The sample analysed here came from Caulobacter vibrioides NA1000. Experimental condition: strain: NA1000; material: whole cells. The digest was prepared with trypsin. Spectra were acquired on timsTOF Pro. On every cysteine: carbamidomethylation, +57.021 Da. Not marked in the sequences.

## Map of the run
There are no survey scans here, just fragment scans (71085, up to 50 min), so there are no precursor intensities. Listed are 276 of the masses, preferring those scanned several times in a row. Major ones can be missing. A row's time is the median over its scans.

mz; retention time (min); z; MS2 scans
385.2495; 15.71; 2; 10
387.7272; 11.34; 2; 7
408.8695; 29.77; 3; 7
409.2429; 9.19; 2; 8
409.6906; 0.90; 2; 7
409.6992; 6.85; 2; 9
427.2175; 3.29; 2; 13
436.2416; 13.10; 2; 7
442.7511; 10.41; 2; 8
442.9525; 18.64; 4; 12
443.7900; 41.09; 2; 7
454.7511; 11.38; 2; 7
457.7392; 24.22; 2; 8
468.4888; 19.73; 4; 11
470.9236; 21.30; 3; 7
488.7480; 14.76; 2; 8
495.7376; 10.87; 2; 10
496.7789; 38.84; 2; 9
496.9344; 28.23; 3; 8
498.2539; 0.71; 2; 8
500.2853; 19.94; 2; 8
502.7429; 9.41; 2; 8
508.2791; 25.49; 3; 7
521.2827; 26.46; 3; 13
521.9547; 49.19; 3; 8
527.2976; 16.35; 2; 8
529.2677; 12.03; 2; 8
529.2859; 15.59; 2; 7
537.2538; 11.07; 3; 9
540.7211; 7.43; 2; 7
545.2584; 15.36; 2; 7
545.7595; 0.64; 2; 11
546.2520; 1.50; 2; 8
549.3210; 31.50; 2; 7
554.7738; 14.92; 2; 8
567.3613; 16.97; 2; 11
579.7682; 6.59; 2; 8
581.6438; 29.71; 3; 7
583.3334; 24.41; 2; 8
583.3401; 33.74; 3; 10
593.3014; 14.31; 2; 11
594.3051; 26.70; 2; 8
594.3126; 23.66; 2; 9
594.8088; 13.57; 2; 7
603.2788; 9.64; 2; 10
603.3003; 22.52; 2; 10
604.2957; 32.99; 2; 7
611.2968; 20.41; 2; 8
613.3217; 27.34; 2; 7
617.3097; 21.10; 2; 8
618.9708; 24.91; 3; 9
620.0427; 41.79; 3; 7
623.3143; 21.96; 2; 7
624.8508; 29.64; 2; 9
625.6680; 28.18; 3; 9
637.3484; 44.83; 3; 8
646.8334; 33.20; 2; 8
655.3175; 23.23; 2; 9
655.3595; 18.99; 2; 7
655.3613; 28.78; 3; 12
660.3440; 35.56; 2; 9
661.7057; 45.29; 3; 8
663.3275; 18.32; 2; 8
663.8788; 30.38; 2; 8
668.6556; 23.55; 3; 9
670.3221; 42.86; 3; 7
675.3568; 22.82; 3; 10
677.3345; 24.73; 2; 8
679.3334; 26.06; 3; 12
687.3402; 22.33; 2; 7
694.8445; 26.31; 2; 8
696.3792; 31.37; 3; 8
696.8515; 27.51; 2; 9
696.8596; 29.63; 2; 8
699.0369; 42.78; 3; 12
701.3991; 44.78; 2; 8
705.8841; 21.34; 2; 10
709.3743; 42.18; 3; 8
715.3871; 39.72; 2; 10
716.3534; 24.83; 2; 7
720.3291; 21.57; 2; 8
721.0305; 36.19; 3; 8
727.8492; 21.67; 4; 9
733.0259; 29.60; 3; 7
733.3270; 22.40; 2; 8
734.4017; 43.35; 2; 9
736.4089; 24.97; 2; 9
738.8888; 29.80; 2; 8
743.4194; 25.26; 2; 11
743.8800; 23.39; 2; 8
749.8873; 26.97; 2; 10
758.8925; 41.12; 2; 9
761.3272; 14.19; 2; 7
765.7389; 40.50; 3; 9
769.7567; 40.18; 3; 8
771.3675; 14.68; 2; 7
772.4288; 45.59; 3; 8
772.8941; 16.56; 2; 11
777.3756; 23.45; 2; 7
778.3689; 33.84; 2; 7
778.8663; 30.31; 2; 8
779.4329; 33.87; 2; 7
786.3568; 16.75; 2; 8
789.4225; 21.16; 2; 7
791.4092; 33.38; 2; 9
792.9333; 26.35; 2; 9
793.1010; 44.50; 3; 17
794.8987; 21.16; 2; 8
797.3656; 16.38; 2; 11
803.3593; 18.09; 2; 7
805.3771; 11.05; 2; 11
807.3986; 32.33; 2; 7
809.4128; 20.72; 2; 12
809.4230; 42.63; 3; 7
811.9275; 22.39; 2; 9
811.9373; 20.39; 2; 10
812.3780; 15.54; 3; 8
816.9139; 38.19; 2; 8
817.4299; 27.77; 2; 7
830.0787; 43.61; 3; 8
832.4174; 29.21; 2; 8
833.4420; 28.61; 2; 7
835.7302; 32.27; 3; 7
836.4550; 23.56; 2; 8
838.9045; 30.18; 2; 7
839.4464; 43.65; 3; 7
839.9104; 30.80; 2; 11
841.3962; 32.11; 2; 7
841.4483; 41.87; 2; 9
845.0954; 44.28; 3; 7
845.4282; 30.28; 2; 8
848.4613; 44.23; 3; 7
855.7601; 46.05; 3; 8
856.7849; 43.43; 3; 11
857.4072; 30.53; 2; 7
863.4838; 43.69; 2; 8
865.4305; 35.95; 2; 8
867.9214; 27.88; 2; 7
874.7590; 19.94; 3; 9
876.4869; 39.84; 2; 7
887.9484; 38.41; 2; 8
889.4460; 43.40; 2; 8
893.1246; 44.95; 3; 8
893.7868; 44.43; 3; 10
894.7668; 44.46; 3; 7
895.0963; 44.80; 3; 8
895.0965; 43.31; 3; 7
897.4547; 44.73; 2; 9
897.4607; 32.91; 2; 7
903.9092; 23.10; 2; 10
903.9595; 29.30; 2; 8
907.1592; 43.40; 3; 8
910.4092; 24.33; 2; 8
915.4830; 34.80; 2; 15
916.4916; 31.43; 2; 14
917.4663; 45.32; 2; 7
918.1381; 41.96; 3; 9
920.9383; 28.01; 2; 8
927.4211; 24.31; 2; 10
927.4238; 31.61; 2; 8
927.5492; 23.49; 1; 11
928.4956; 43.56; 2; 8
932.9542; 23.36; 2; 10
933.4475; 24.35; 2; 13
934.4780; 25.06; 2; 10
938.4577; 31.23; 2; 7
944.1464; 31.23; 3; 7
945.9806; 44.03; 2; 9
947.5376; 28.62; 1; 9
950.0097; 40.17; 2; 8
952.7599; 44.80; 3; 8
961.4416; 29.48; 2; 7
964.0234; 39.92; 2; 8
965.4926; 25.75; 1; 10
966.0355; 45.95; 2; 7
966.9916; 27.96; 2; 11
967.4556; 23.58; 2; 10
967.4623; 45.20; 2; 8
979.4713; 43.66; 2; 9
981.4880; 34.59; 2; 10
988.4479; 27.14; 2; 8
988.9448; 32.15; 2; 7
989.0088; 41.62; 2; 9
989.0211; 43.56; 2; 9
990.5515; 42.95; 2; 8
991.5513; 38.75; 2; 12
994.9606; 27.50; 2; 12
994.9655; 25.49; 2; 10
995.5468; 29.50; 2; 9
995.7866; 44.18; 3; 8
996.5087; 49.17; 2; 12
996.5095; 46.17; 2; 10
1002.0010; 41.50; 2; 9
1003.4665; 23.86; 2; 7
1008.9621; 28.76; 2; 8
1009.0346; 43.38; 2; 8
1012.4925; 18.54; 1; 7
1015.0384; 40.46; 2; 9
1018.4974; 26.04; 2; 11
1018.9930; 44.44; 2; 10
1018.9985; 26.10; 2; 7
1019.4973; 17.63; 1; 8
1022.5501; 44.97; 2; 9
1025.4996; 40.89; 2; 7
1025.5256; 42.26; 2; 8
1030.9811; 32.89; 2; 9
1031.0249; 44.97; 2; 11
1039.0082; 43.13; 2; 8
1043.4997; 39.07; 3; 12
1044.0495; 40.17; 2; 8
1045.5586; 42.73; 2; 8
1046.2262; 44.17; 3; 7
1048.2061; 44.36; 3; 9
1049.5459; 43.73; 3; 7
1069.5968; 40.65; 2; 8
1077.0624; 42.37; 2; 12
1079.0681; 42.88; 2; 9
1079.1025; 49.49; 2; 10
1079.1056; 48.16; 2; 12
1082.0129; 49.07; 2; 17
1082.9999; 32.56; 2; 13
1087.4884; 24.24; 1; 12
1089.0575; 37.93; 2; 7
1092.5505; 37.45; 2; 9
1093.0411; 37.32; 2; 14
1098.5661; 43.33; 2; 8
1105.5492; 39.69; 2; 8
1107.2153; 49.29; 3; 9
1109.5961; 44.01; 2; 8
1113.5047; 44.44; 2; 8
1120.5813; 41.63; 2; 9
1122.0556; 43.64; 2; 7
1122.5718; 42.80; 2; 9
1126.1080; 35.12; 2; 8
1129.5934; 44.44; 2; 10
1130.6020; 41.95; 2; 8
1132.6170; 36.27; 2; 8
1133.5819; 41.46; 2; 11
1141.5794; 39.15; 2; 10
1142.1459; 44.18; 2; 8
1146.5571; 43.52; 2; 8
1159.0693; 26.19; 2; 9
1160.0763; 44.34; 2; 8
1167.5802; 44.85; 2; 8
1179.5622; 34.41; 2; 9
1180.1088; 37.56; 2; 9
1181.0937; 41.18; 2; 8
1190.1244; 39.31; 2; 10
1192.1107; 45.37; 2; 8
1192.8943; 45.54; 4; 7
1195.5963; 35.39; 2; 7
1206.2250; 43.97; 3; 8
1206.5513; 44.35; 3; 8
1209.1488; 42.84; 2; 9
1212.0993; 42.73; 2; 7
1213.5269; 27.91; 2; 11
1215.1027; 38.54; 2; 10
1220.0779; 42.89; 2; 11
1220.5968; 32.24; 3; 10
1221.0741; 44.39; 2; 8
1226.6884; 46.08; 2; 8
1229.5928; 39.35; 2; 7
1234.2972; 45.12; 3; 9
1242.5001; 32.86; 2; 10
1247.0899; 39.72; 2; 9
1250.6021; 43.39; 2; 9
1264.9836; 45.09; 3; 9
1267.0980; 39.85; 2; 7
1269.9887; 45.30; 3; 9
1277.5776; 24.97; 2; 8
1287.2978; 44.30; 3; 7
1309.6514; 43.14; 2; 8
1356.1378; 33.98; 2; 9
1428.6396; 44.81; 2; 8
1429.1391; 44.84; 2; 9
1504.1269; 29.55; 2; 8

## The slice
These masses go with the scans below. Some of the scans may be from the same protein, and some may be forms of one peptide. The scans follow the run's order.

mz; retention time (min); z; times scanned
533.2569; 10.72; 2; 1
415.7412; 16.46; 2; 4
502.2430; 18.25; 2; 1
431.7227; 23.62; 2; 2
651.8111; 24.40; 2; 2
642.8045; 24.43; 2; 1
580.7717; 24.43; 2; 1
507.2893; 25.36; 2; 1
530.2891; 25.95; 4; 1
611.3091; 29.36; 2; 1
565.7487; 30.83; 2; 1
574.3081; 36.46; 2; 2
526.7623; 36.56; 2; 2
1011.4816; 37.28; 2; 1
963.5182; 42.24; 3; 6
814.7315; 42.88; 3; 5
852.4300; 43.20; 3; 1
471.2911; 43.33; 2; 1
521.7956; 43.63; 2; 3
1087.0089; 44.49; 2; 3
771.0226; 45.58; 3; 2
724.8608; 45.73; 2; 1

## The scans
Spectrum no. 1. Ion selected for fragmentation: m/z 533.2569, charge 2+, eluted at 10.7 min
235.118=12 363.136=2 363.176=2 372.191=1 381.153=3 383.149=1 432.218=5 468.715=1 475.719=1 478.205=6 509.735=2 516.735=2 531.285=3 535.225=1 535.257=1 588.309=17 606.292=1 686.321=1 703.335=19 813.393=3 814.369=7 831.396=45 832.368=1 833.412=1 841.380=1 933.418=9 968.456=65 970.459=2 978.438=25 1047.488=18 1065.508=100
What each peak is: 235.12 -> b2, 363.18 -> b3, 381.15 -> internal HQD, 432.22 -> y4, 475.72 -> y9-H2O++, 478.21 -> b4, 531.29 -> y5, 535.23 -> b5, 588.31 -> y6, 703.34 -> y7, 813.39 -> y8-H2O, 814.37 -> y8-NH3, 831.40 -> y8, 968.46 -> y9, 1065.51 -> precursor
Shortlist:
  PHQDGVGAER - secure, 99%

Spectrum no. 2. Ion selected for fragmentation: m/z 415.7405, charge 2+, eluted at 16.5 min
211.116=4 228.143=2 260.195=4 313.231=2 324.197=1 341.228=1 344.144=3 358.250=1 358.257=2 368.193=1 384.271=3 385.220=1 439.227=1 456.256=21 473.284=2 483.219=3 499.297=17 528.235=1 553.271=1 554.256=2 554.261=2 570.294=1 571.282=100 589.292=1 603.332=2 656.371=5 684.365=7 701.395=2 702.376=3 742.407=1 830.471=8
What each peak is: 211.12 -> b2-NH3, 228.14 -> b2, 260.20 -> y2, 313.23 -> a3, 341.23 -> b3, 344.14 -> internal IDD, 385.22 -> internal RID, 439.23 -> b4-NH3, 456.26 -> b4, 553.27 -> b5-H2O, 554.26 -> b5-NH3, 571.28 -> b5, 603.33 -> y5, 656.37 -> a6, 684.37 -> b6, 742.41 -> y6-NH3, 830.47 -> precursor
Shortlist:
  ARIDDLK - uncertain, 50%
  ARLDDLK - uncertain, 50%

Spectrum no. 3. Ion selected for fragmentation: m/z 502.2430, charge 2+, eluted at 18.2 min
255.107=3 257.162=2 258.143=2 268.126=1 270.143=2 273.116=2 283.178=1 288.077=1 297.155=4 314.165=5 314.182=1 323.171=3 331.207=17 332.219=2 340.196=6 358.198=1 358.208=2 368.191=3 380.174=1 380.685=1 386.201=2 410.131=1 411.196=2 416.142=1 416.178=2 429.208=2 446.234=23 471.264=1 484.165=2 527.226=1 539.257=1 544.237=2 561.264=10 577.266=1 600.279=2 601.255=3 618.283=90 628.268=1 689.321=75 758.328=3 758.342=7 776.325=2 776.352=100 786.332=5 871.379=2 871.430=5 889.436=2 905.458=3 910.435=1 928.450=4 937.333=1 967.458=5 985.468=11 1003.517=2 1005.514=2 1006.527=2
What each peak is: 257.16 -> y2-NH3, 258.14 -> internal GLS, 297.16 -> b4-H2O, 314.18 -> y3-NH3, 331.21 -> y3, 358.21 -> a5, 368.19 -> b5-H2O, 386.20 -> b5, 429.21 -> y4-NH3, 446.23 -> y4, 544.24 -> y5-NH3, 561.26 -> y5, 600.28 -> y6-H2O, 601.26 -> y6-NH3, 618.28 -> y6, 689.32 -> y7, 758.34 -> y8-H2O, 776.35 -> y8, 871.43 -> y9-H2O, 889.44 -> y9, 928.45 -> y10-H2O
Shortlist:
  GGLSAGDDGVR - secure, 99%

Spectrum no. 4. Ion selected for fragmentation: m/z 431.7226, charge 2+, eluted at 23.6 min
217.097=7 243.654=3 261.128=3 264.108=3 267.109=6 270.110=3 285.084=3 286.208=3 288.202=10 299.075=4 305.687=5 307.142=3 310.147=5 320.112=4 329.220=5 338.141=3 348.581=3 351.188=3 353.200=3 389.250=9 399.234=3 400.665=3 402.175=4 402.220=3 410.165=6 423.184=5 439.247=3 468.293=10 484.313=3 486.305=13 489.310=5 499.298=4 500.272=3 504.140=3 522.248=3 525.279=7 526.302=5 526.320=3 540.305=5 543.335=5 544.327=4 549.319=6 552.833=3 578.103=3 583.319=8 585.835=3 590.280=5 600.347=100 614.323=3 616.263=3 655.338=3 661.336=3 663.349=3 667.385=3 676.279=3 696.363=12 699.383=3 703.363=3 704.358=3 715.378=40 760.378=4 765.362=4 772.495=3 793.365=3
What each peak is: 243.65 -> y4++, 288.20 -> y2, 389.25 -> y3, 468.29 -> y4-H2O, 486.31 -> y4, 526.30 -> y5-NH3, 543.34 -> y5, 583.32 -> y6-NH3, 600.35 -> y6, 715.38 -> y7
Shortlist:
  FDGGPTLR - secure, 99%

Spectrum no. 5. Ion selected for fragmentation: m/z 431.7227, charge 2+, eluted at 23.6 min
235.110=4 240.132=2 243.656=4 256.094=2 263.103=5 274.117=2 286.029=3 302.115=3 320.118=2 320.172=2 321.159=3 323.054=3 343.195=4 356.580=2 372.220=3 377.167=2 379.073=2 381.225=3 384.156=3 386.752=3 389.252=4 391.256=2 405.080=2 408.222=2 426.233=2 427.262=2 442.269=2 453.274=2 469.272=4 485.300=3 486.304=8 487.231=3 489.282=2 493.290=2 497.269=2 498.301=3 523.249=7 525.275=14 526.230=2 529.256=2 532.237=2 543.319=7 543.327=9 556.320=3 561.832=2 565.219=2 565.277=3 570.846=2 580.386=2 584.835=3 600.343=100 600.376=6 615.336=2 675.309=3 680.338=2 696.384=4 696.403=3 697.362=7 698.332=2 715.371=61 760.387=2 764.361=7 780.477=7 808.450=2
Same precursor as scan 4 and at about the same time. Shared peaks include that scan's y3, y4, y4++, y5, y6 and y7.
What each peak is: 235.11 -> a2, 243.66 -> y4++, 263.10 -> b2, 302.12 -> b3-H2O, 372.22 -> y3-NH3, 389.25 -> y3, 469.27 -> y4-NH3, 486.30 -> y4, 543.33 -> y5, 600.34 -> y6, 697.36 -> y7-H2O, 715.37 -> y7
Shortlist:
  FDGGPTLR - secure, 99%

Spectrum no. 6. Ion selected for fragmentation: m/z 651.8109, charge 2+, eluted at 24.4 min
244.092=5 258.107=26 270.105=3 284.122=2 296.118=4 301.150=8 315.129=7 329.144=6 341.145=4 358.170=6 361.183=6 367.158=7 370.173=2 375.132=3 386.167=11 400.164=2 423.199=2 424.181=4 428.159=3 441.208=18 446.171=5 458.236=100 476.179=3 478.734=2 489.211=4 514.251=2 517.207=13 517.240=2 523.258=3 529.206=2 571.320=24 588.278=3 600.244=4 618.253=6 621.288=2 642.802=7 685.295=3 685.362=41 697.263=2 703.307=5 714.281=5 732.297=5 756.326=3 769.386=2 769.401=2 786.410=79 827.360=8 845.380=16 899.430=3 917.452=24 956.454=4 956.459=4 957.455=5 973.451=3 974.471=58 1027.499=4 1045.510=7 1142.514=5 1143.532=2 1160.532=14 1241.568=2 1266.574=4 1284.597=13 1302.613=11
What each peak is: 244.09 -> internal DAG, 258.11 -> b3, 284.12 -> internal PAD, 301.15 -> a4, 315.13 -> internal ADAG, 329.14 -> b4, 358.17 -> a5, 361.18 -> y3, 375.13 -> internal DAGM, 386.17 -> b5, 441.21 -> y4-NH3, 458.24 -> y4, 478.73 -> y9-H2O++, 489.21 -> a6, 514.25 -> y10-H2O++, 517.21 -> b6, 523.26 -> y10++, 571.32 -> y5, 600.24 -> b7-H2O, 618.25 -> b7, 642.80 -> precursor-H2O++, 685.36 -> y6, 714.28 -> b8-H2O, 732.30 -> b8, 769.39 -> y7-NH3, 786.41 -> y7, 845.38 -> b9, 899.43 -> y8-H2O, 917.45 -> y8, 956.46 -> y9-H2O, 957.46 -> y9-NH3, 974.47 -> y9, 1027.50 -> y10-H2O, 1045.51 -> y10, 1142.51 -> y11-H2O, 1160.53 -> y11, 1302.61 -> precursor
Shortlist:
  AADAGMTNLPADR - secure, 99%

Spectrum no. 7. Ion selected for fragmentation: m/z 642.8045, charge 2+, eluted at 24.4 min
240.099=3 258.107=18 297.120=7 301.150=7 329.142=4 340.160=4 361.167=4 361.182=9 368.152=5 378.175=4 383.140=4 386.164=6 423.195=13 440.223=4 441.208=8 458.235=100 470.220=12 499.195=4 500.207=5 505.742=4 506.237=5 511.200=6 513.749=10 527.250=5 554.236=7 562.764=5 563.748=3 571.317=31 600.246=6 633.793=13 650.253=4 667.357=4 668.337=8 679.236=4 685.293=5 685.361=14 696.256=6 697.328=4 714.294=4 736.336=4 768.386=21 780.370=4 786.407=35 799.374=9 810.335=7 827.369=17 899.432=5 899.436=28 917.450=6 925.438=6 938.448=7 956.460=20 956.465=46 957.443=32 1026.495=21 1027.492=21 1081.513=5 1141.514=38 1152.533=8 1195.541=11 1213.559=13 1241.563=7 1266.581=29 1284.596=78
Compared with scan 6, this peptide measures about 18.01 Da lighter. The peaks in common include that scan's b3, b4, b5, y3, y4, y5 and y6. Moved by the same mass: scan 6's b7 to 600.25, b8 to 714.29, b9 to 827.37, y8 to 899.44, y9 to 956.46.
What each peak is: 240.10 -> b3-H2O, 258.11 -> b3, 301.15 -> a4, 329.14 -> b4, 361.18 -> y3, 368.15 -> b5-H2O, 386.16 -> b5, 440.22 -> y4-H2O, 441.21 -> y4-NH3, 458.24 -> y4, 470.22 -> y9-NH3++, 499.20 -> b6-H2O, 505.74 -> y10-NH3++, 562.76 -> y11-H2O++, 571.32 -> y5, 600.25 -> b7, 633.79 -> precursor-H2O++, 667.36 -> y6-H2O, 668.34 -> y6-NH3, 685.36 -> y6, 714.29 -> b8, 799.37 -> a9, 810.34 -> b9-NH3, 827.37 -> b9, 899.44 -> y8, 938.45 -> y9-H2O, 956.46 -> y9, 1027.49 -> y10, 1195.54 -> y12-H2O, 1213.56 -> y12, 1284.60 -> precursor
Shortlist:
  AADAGMT(-18.01)NLPADR - uncertain, 55%

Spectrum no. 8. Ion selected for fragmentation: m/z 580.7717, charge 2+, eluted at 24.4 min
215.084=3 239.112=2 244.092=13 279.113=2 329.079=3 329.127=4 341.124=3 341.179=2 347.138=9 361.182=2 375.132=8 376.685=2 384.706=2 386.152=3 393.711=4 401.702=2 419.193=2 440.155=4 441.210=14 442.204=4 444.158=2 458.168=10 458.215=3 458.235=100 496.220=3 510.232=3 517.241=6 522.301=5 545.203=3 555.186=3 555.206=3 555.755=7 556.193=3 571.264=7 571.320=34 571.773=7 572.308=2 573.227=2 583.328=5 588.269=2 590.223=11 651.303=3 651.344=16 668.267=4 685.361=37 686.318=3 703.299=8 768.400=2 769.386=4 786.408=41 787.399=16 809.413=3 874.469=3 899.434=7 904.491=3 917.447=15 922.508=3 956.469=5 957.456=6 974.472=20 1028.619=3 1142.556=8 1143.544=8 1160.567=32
Relative to scan 6, the neutral mass is about 142.08 Da lighter. The peaks in common include scan 6's y3, y4, y5, y6, y7, y8 and y9. Shifted by that mass: that scan's b5 to 244.09 (b3 here), b6 to 375.13 (b4 here), b8 to 590.22 (b6 here), b9 to 703.30 (b7 here).
What each peak is: 244.09 -> b3, 347.14 -> a4, 361.18 -> y3, 375.13 -> b4, 384.71 -> y7-H2O++, 393.71 -> y7++, 441.21 -> y4-NH3, 458.17 -> b5-H2O, 458.24 -> y4, 571.32 -> y5, 590.22 -> b6, 685.36 -> y6, 703.30 -> b7, 768.40 -> y7-H2O, 769.39 -> y7-NH3, 786.41 -> y7, 899.43 -> y8-H2O, 917.45 -> y8, 974.47 -> y9
Shortlist:
  DAGMTNLPADR - secure, 99%

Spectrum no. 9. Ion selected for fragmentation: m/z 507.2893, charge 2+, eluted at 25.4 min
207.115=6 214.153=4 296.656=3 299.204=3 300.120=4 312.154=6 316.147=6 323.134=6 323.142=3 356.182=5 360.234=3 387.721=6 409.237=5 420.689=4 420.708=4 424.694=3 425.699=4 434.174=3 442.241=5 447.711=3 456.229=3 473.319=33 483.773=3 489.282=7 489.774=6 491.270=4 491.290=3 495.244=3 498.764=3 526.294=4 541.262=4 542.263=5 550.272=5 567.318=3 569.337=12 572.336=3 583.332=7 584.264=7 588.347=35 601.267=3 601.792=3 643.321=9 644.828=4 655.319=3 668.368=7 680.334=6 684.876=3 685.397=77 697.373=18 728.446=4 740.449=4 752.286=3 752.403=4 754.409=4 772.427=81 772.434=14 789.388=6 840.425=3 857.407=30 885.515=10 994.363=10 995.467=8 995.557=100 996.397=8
What each peak is: 214.15 -> a2, 300.12 -> internal SPD, 312.15 -> b3-NH3, 360.23 -> y3, 473.32 -> y4, 541.26 -> b5, 588.35 -> y5, 668.37 -> y6-NH3, 685.40 -> y6, 772.43 -> y7, 885.52 -> y8
Shortlist:
  QLSPDLGKR - secure, 99%

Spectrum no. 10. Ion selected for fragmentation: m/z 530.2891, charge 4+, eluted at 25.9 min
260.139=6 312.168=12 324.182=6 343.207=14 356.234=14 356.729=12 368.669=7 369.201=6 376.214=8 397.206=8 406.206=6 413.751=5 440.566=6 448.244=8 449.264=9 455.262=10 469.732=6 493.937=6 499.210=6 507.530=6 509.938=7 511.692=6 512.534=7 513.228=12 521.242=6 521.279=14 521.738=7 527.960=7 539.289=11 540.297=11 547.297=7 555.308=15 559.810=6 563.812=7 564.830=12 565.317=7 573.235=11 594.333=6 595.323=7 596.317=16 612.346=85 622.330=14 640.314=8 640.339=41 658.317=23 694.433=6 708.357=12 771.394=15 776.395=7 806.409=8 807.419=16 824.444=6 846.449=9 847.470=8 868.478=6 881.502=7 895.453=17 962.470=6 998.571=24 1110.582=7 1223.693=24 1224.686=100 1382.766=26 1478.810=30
What each peak is: 343.21 -> y3, 356.23 -> y6++, 369.20 -> b7++, 376.21 -> y10+++, 397.21 -> internal PPTT, 413.75 -> y7++, 448.24 -> b9++, 449.26 -> y8++, 513.23 -> internal PQTAD, 521.28 -> b5-H2O, 539.29 -> b5, 555.31 -> y10-NH3++, 563.81 -> y10++, 612.35 -> y11++, 622.33 -> b6-H2O, 640.34 -> b6, 694.43 -> y6-NH3, 806.41 -> b8-H2O, 895.45 -> b9, 998.57 -> y9, 1223.69 -> y11, 1478.81 -> y14
Shortlist:
  SRPPTTPSAPQTADLVRPAR - secure, 99%

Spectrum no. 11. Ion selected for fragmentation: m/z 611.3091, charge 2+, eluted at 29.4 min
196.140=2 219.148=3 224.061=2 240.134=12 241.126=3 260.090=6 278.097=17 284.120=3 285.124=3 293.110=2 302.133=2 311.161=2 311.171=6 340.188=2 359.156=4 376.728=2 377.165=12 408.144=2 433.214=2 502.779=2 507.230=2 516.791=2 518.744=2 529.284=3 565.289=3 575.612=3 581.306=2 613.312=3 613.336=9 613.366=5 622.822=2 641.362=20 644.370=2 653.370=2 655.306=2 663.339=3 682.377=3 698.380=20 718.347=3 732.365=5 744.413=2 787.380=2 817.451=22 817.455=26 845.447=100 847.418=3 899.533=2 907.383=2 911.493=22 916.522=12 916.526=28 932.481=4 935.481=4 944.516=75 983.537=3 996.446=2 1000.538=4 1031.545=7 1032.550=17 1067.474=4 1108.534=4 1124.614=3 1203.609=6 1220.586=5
What each peak is: 260.09 -> y3-H2O, 278.10 -> y3, 302.13 -> internal VSD, 359.16 -> y4-H2O, 377.17 -> y4, 613.37 -> a5, 641.36 -> b5, 698.38 -> b6, 817.46 -> a7, 845.45 -> b7, 916.52 -> a8, 944.52 -> b8, 1031.55 -> b9
Shortlist:
  LLREEGFVSDG - secure, 99%

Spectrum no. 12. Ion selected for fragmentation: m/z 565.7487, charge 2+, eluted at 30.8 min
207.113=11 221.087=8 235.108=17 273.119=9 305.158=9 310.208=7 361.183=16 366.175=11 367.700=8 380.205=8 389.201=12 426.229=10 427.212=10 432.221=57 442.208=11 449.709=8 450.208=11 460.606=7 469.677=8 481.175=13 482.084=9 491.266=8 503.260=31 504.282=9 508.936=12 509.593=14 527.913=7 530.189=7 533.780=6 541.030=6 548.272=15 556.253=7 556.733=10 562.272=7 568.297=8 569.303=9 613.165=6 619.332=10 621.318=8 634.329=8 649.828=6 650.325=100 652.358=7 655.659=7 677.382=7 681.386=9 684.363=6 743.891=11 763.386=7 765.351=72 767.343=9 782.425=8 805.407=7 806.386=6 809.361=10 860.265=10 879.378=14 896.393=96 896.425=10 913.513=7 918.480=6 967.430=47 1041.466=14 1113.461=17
What each peak is: 207.11 -> a2, 235.11 -> b2, 273.12 -> y2-NH3, 361.18 -> y3, 432.22 -> y4, 481.18 -> b4, 503.26 -> y5, 650.33 -> y6, 765.35 -> y7, 896.39 -> y8, 967.43 -> y9
Shortlist:
  YAMDFAAADR - secure, 99%

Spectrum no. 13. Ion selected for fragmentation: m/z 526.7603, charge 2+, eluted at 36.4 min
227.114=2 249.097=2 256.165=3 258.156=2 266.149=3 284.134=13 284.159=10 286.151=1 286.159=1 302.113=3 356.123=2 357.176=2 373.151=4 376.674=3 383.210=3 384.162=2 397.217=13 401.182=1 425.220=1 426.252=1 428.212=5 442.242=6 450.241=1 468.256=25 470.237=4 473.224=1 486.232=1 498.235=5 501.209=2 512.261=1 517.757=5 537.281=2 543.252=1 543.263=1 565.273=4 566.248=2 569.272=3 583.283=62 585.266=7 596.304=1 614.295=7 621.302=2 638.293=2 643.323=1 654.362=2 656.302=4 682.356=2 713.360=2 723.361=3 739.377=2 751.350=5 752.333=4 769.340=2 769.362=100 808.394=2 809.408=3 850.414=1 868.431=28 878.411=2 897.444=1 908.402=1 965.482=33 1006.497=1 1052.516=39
What each peak is: 227.11 -> y2, 256.17 -> a3, 266.15 -> b3-H2O, 284.13 -> y3, 284.16 -> b3, 302.11 -> internal WD, 357.18 -> internal DALG, 373.15 -> internal WDA, 383.21 -> internal PVW, 397.22 -> y4, 401.18 -> internal VWD, 442.24 -> a4, 468.26 -> y5, 470.24 -> b4, 486.23 -> internal WDAL, 498.24 -> internal PVWD, 517.76 -> precursor-H2O++, 565.27 -> y6-H2O, 569.27 -> internal PVWDA, 583.28 -> y6, 585.27 -> b5, 638.29 -> b6-H2O, 656.30 -> b6, 682.36 -> internal PVWDAL, 751.35 -> y7-H2O, 769.36 -> y7, 808.39 -> b8-H2O, 850.41 -> y8-H2O, 868.43 -> y8, 897.44 -> b9, 965.48 -> y9, 1052.52 -> precursor
Shortlist:
  SPVWDALGAH - secure, 99%

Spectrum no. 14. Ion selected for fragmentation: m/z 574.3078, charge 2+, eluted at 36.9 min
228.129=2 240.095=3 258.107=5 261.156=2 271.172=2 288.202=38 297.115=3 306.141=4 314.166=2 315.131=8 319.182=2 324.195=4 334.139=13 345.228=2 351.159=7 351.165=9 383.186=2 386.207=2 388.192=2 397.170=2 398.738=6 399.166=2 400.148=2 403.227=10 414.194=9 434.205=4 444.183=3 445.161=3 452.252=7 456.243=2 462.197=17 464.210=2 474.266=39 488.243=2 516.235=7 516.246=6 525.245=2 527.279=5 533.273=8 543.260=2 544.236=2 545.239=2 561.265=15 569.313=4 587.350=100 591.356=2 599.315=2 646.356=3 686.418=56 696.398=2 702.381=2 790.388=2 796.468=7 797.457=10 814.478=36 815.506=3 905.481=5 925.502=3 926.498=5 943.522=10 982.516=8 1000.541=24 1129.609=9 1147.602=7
What each peak is: 240.10 -> internal EQ-H2O, 258.11 -> internal EQ, 271.17 -> y2-NH3, 288.20 -> y2, 306.14 -> a3, 315.13 -> internal GEQ, 334.14 -> b3, 398.74 -> y7-H2O++, 403.23 -> y3, 414.19 -> internal GEQV, 434.21 -> a4, 444.18 -> b4-H2O, 462.20 -> b4, 474.27 -> y4, 533.27 -> a5, 543.26 -> b5-H2O, 544.24 -> b5-NH3, 561.27 -> b5, 587.35 -> y5, 686.42 -> y6, 796.47 -> y7-H2O, 797.46 -> y7-NH3, 814.48 -> y7, 925.50 -> y8-H2O, 926.50 -> y8-NH3, 943.52 -> y8, 1000.54 -> y9, 1147.60 -> precursor
Shortlist:
  FGEQVIADLR - secure, 99%

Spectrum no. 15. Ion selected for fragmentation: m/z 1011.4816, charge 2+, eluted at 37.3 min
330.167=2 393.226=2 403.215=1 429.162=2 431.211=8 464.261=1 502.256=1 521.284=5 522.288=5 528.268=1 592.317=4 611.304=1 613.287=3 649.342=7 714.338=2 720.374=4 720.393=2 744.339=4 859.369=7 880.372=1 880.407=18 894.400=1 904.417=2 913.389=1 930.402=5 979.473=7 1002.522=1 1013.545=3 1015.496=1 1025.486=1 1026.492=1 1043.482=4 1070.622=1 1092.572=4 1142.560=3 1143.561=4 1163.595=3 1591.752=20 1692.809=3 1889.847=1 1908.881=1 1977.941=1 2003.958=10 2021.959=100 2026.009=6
What each peak is: 330.17 -> b3, 393.23 -> y3, 429.16 -> internal PTDD, 431.21 -> b4, 464.26 -> y4, 521.28 -> y5, 528.27 -> b5, 592.32 -> y6, 611.30 -> b6-H2O, 613.29 -> internal PTDDAL, 649.34 -> y7, 720.37 -> y8, 744.34 -> b7, 859.37 -> b8, 880.41 -> y9, 904.42 -> y18++, 930.40 -> b9, 979.47 -> y10, 1015.50 -> a10, 1025.49 -> b10-H2O, 1026.49 -> b10-H2O isotope, 1043.48 -> b10, 1092.57 -> y11, 1142.56 -> b11, 1143.56 -> b11 isotope, 1163.60 -> y12, 1591.75 -> y16, 1692.81 -> y17, 1908.88 -> y19, 2021.96 -> precursor
Shortlist:
  LTDTPTDDALVCAGAGAAFR - secure, 99%

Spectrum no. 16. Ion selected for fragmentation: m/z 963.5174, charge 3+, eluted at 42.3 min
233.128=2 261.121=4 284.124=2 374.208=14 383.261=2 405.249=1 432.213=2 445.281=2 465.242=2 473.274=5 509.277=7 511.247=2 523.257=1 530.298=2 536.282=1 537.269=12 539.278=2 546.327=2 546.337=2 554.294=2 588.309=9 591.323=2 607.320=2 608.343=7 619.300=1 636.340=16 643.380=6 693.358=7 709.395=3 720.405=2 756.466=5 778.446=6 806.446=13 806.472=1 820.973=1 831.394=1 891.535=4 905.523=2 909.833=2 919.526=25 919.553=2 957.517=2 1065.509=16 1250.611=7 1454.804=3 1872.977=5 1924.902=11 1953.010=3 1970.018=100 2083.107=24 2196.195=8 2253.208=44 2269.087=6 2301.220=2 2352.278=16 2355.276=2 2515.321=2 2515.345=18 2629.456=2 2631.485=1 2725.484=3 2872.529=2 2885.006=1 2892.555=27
Compared with scan 1, the neutral mass is about 1823.03 Da heavier. Recurring here: scan 1's y4, y6 and y8. Shifted by that mass: that scan's b4 to 2301.22 (b22 here).
What each peak is: 233.13 -> a2, 261.12 -> b2, 374.21 -> b3, 432.21 -> y4, 465.24 -> internal PPAAQ, 473.27 -> internal PIYV, 509.28 -> a4, 530.30 -> internal PIYVG, 536.28 -> internal PPAAQA, 537.27 -> b4, 588.31 -> y6, 608.34 -> a5, 636.34 -> b5, 643.38 -> internal PIYVGL, 693.36 -> b6, 778.45 -> a7, 806.45 -> b7, 831.39 -> y8, 891.54 -> a8, 919.53 -> b8, 957.52 -> precursor-H2O+++, 1065.51 -> y10, 1250.61 -> y12, 1454.80 -> b14, 1872.98 -> y19, 1953.01 -> y20-NH3, 1970.02 -> y20, 2083.11 -> y21, 2196.20 -> y22, 2253.21 -> y23, 2301.22 -> b22, 2352.28 -> y24, 2515.35 -> y25, 2725.48 -> y27
Shortlist:
  YPIYVGLLPPAAQAALGKPHQDGVGAER - secure, 99%

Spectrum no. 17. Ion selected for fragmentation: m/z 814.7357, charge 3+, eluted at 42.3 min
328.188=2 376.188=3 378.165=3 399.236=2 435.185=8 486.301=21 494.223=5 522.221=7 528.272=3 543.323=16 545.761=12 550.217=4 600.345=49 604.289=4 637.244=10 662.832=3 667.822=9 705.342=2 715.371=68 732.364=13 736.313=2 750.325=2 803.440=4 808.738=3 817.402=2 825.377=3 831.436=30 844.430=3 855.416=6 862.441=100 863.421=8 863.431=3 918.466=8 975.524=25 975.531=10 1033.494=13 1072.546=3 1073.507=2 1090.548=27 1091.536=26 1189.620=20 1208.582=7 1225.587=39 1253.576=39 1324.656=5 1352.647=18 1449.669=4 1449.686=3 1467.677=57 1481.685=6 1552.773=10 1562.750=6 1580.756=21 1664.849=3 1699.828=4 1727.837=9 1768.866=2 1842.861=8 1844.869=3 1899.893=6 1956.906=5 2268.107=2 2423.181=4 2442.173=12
Compared with scan 5, this peptide measures about 1579.75 Da heavier. Recurring here: that scan's y4, y5, y6 and y7. Moved by the same mass: that scan's b2 to 1842.86 (b16 here).
What each peak is: 328.19 -> internal VDI, 376.19 -> internal DIF, 378.17 -> internal YVD, 399.24 -> b3, 435.19 -> internal DGYV, 486.30 -> y4, 528.27 -> b4, 543.32 -> y5, 545.76 -> b10++, 600.35 -> y6, 667.82 -> b12-H2O++, 715.37 -> y7, 732.36 -> b6, 803.44 -> a7, 808.74 -> precursor-H2O+++, 831.44 -> b7, 844.43 -> y8-H2O, 855.42 -> b15-H2O++, 862.44 -> y8, 918.47 -> b8, 975.52 -> y9, 1033.49 -> b9, 1072.55 -> y10-H2O, 1090.55 -> y10, 1189.62 -> y11, 1225.59 -> a11, 1253.58 -> b11, 1324.66 -> a12, 1352.65 -> b12, 1449.67 -> b13-H2O, 1467.68 -> b13, 1562.75 -> b14-H2O, 1580.76 -> b14, 1699.83 -> a15, 1727.84 -> b15, 1842.86 -> b16, 1899.89 -> b17, 1956.91 -> b18, 2268.11 -> b21
Shortlist:
  LREEGFVSDGYVDIFDGGPTLR - secure, 99%

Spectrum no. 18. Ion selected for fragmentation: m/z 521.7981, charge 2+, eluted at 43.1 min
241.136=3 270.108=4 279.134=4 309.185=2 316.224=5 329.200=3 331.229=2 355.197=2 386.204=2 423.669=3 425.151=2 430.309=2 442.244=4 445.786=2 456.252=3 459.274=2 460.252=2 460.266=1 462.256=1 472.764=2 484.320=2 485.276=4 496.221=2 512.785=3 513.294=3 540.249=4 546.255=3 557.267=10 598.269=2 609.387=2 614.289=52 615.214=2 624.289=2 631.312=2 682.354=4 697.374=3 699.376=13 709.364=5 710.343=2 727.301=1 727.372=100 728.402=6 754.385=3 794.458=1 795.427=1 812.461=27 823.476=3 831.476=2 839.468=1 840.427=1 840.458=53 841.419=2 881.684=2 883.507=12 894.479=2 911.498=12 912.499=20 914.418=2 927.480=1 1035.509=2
What each peak is: 279.13 -> b5++, 316.22 -> y3, 442.24 -> b4, 456.25 -> b9++, 512.79 -> precursor-H2O++, 513.29 -> precursor-NH3++, 540.25 -> b5-NH3, 557.27 -> b5, 614.29 -> b6, 699.38 -> a7, 709.36 -> b7-H2O, 710.34 -> b7-NH3, 727.37 -> b7, 812.46 -> a8, 840.46 -> b8, 894.48 -> b9-NH3, 911.50 -> b9
Shortlist:
  RGDLDGLLAL - secure, 99%

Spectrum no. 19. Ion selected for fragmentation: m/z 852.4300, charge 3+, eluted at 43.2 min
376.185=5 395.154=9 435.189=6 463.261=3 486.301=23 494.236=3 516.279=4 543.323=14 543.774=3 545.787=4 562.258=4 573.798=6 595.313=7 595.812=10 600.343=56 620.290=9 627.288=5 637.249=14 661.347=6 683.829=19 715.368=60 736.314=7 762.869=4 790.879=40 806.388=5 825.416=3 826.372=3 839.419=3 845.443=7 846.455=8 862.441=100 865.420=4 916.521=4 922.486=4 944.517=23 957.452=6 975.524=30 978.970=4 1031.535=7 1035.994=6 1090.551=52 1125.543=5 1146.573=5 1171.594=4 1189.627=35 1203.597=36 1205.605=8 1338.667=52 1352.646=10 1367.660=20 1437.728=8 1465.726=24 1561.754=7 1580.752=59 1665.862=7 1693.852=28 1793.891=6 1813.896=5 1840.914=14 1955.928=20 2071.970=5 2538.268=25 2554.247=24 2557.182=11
Against scan 17, the neutral mass is about 113.08 Da heavier. The peaks in common include scan 17's y4, y5, y6, y7, y8, y9, y10 and y11. Shifted by that mass: scan 17's b6 to 845.44 (b7 here), b7 to 944.52 (b8 here), b8 to 1031.54 (b9 here), b9 to 1146.57 (b10 here), b12 to 1465.73 (b13 here).
What each peak is: 376.19 -> internal DIF, 435.19 -> internal DGYV, 486.30 -> y4, 516.28 -> b9++, 543.32 -> y5, 545.79 -> y10++, 573.80 -> b10++, 595.31 -> y11++, 595.81 -> y11++ isotope, 600.34 -> y6, 683.83 -> b12++, 715.37 -> y7, 762.87 -> y14++, 790.88 -> b14++, 806.39 -> y15++, 845.44 -> b7, 862.44 -> y8, 916.52 -> a8, 944.52 -> b8, 975.52 -> y9, 1031.54 -> b9, 1090.55 -> y10, 1125.54 -> b21-H2O++, 1146.57 -> b10, 1171.59 -> y11-H2O, 1189.63 -> y11, 1203.60 -> b11, 1437.73 -> a13, 1465.73 -> b13, 1580.75 -> b14, 1693.85 -> b15, 1840.91 -> b16, 1955.93 -> b17
Shortlist:
  LLREEGFVSDGYVDIFDGGPTLR - secure, 99%

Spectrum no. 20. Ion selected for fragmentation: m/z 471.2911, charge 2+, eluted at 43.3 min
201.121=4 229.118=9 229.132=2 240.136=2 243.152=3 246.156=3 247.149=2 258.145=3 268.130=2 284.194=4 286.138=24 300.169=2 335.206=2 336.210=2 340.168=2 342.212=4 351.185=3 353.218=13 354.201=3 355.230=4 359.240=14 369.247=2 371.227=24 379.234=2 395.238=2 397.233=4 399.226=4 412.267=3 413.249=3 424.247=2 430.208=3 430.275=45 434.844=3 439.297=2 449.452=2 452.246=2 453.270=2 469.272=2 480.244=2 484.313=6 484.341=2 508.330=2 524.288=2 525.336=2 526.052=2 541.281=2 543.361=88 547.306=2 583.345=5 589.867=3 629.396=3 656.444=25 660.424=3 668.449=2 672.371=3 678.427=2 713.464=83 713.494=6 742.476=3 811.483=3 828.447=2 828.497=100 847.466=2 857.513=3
What each peak is: 201.12 -> a2, 229.12 -> b2, 229.13 -> y2-NH3, 246.16 -> y2, 258.15 -> a3, 268.13 -> b3-H2O, 284.19 -> internal GLL, 286.14 -> b3, 342.21 -> y3-NH3, 359.24 -> y3, 369.25 -> internal LALA, 371.23 -> a4, 399.23 -> b4, 412.27 -> y4-H2O, 413.25 -> y4-NH3, 430.28 -> y4, 543.36 -> y5, 583.35 -> b6, 656.44 -> y6, 678.43 -> b7-H2O, 713.46 -> y7, 828.50 -> y8
Shortlist:
  LDGLLALAR - secure, 99%

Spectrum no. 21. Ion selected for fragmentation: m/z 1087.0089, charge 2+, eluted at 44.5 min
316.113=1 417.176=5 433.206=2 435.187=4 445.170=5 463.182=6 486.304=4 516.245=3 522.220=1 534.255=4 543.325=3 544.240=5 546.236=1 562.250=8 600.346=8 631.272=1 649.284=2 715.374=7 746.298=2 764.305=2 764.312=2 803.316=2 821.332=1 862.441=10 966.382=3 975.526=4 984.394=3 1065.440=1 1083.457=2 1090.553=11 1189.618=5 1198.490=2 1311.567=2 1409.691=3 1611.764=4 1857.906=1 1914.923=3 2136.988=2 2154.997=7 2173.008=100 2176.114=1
Relative to scan 17, this peptide measures about 269.18 Da lighter. The peaks in common include scan 17's y4, y5, y6, y7, y8, y9, y10 and y11. Moved by the same mass: that scan's b6 to 463.18 (b4 here), b7 to 562.25 (b5 here), b8 to 649.28 (b6 here), b9 to 764.31 (b7 here), b11 to 984.39 (b9 here).
What each peak is: 316.11 -> b3, 433.21 -> internal EGFV, 435.19 -> a4, 445.17 -> b4-H2O, 463.18 -> b4, 486.30 -> y4, 534.26 -> a5, 543.33 -> y5, 544.24 -> b5-H2O, 562.25 -> b5, 600.35 -> y6, 631.27 -> b6-H2O, 649.28 -> b6, 715.37 -> y7, 746.30 -> b7-H2O, 764.31 -> b7, 803.32 -> b8-H2O, 821.33 -> b8, 862.44 -> y8, 966.38 -> b9-H2O, 975.53 -> y9, 984.39 -> b9, 1083.46 -> b10, 1090.55 -> y10, 1189.62 -> y11, 1198.49 -> b11, 1311.57 -> b12, 1611.76 -> y15, 1857.91 -> y17, 1914.92 -> y18, 2173.01 -> precursor
Shortlist:
  EEGFVSDGYVDIFDGGPTLR - secure, 99%

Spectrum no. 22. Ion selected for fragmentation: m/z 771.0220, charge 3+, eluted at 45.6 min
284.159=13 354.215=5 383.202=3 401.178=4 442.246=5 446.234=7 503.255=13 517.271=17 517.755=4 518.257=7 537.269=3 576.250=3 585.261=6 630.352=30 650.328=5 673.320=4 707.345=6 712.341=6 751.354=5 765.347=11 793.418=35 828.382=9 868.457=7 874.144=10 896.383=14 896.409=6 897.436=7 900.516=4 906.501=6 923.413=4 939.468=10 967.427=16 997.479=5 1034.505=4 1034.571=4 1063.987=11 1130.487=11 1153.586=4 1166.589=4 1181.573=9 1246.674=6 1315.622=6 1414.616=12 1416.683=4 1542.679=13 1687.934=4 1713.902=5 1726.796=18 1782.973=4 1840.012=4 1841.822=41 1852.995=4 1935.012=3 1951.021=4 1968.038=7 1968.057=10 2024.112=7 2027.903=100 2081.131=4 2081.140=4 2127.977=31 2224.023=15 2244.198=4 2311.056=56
Relative to scan 12, this peptide measures about 1180.56 Da heavier. Recurring here: scan 12's y5, y6, y7, y8 and y9.
What each peak is: 284.16 -> b3, 401.18 -> internal VWD, 503.26 -> y5, 517.76 -> b10++, 585.26 -> b5, 650.33 -> y6, 765.35 -> y7, 828.38 -> y15++, 896.38 -> y8, 897.44 -> b9, 967.43 -> y9, 1034.51 -> b10, 1063.99 -> y19++, 1130.49 -> y10, 1181.57 -> b11, 1414.62 -> y12, 1542.68 -> y14, 1726.80 -> y16, 1841.82 -> y17, 2027.90 -> y18, 2224.02 -> y20, 2311.06 -> precursor
Shortlist:
  SPVWDALGAHFYAMDFAAADR - secure, 99%

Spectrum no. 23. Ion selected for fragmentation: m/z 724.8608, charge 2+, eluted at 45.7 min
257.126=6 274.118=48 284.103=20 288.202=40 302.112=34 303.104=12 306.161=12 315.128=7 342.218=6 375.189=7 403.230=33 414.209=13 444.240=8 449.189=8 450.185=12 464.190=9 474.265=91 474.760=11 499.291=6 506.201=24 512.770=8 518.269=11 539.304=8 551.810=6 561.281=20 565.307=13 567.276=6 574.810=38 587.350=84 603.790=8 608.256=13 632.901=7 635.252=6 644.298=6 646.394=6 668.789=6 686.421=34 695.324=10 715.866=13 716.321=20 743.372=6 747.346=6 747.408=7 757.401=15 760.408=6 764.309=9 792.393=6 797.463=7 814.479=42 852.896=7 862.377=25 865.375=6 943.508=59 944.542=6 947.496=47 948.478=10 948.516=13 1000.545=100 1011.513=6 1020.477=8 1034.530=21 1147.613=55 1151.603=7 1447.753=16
Against scan 14, this peptide measures about 301.11 Da heavier. Recurring here: that scan's y2, y3, y4, y5, y6, y7, y8 and y9. Shifted by that mass: scan 14's b3 to 635.25 (b5 here), b5 to 862.38 (b7 here).
What each peak is: 274.12 -> a2, 284.10 -> b2-H2O, 288.20 -> y2, 302.11 -> b2, 315.13 -> internal GEQ, 403.23 -> y3, 449.19 -> b3, 474.27 -> y4, 506.20 -> b4, 565.31 -> y10-H2O++, 587.35 -> y5, 635.25 -> b5, 686.42 -> y6, 715.87 -> precursor-H2O++, 797.46 -> y7-NH3, 814.48 -> y7, 862.38 -> b7, 943.51 -> y8, 1000.55 -> y9, 1147.61 -> y10
Shortlist:
  DWFGEQVIADLR - secure, 99%

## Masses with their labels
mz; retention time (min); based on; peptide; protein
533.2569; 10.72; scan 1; PHQDGVGAER; Arginine N-succinyltransferase, beta chain (A0A0H3C7E0)
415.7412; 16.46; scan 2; ARIDDLK (I or L uncertain); Arginine N-succinyltransferase, beta chain (A0A0H3C7E0)
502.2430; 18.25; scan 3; GGLSAGDDGVR; Arginine N-succinyltransferase, beta chain (A0A0H3C7E0)
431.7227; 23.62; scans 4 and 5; FDGGPTLR; Arginine N-succinyltransferase, beta chain (A0A0H3C7E0)
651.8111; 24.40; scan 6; AADAGMTNLPADR; Arginine N-succinyltransferase, beta chain (A0A0H3C7E0)
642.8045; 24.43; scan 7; AADAGMT(-18.01)NLPADR (uncertain); Arginine N-succinyltransferase, beta chain (A0A0H3C7E0), if the peptide is right
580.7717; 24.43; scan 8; DAGMTNLPADR; Arginine N-succinyltransferase, beta chain (A0A0H3C7E0)
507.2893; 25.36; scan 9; QLSPDLGKR; Arginine N-succinyltransferase, beta chain (A0A0H3C7E0)
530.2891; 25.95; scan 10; SRPPTTPSAPQTADLVRPAR; Arginine N-succinyltransferase, beta chain (A0A0H3C7E0)
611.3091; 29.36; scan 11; LLREEGFVSDG; Arginine N-succinyltransferase, beta chain (A0A0H3C7E0)
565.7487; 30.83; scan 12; YAMDFAAADR; Arginine N-succinyltransferase, beta chain (A0A0H3C7E0)
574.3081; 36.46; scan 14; FGEQVIADLR; Arginine N-succinyltransferase, beta chain (A0A0H3C7E0)
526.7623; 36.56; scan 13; SPVWDALGAH; Arginine N-succinyltransferase, beta chain (A0A0H3C7E0)
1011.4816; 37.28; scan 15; LTDTPTDDALVCAGAGAAFR; Arginine N-succinyltransferase, beta chain (A0A0H3C7E0)
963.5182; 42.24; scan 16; YPIYVGLLPPAAQAALGKPHQDGVGAER; Arginine N-succinyltransferase, beta chain (A0A0H3C7E0)
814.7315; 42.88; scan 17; LREEGFVSDGYVDIFDGGPTLR; Arginine N-succinyltransferase, beta chain (A0A0H3C7E0)
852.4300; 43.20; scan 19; LLREEGFVSDGYVDIFDGGPTLR; Arginine N-succinyltransferase, beta chain (A0A0H3C7E0)
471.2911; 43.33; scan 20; LDGLLALAR; Arginine N-succinyltransferase, beta chain (A0A0H3C7E0)
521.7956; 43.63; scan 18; RGDLDGLLAL; Arginine N-succinyltransferase, beta chain (A0A0H3C7E0)
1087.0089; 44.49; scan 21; EEGFVSDGYVDIFDGGPTLR; Arginine N-succinyltransferase, beta chain (A0A0H3C7E0)
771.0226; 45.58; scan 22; SPVWDALGAHFYAMDFAAADR; Arginine N-succinyltransferase, beta chain (A0A0H3C7E0)
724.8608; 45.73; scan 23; DWFGEQVIADLR; Arginine N-succinyltransferase, beta chain (A0A0H3C7E0)

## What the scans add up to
- Scans 1, 2, 3, 4, 5, 6, 8, 9, 10, 11, 12, 13, 14, 15, 16, 17, 18, 19, 20, 21, 22 and 23: 21 peptides of Arginine N-succinyltransferase, beta chain (CCNA_00617, A0A0H3C7E0). These scans cover residues 2-46, 108-116, 165-176, 185-205, 222-279, 292-311 and 315-325 of its 347 residues. Scan 7 may belong here too.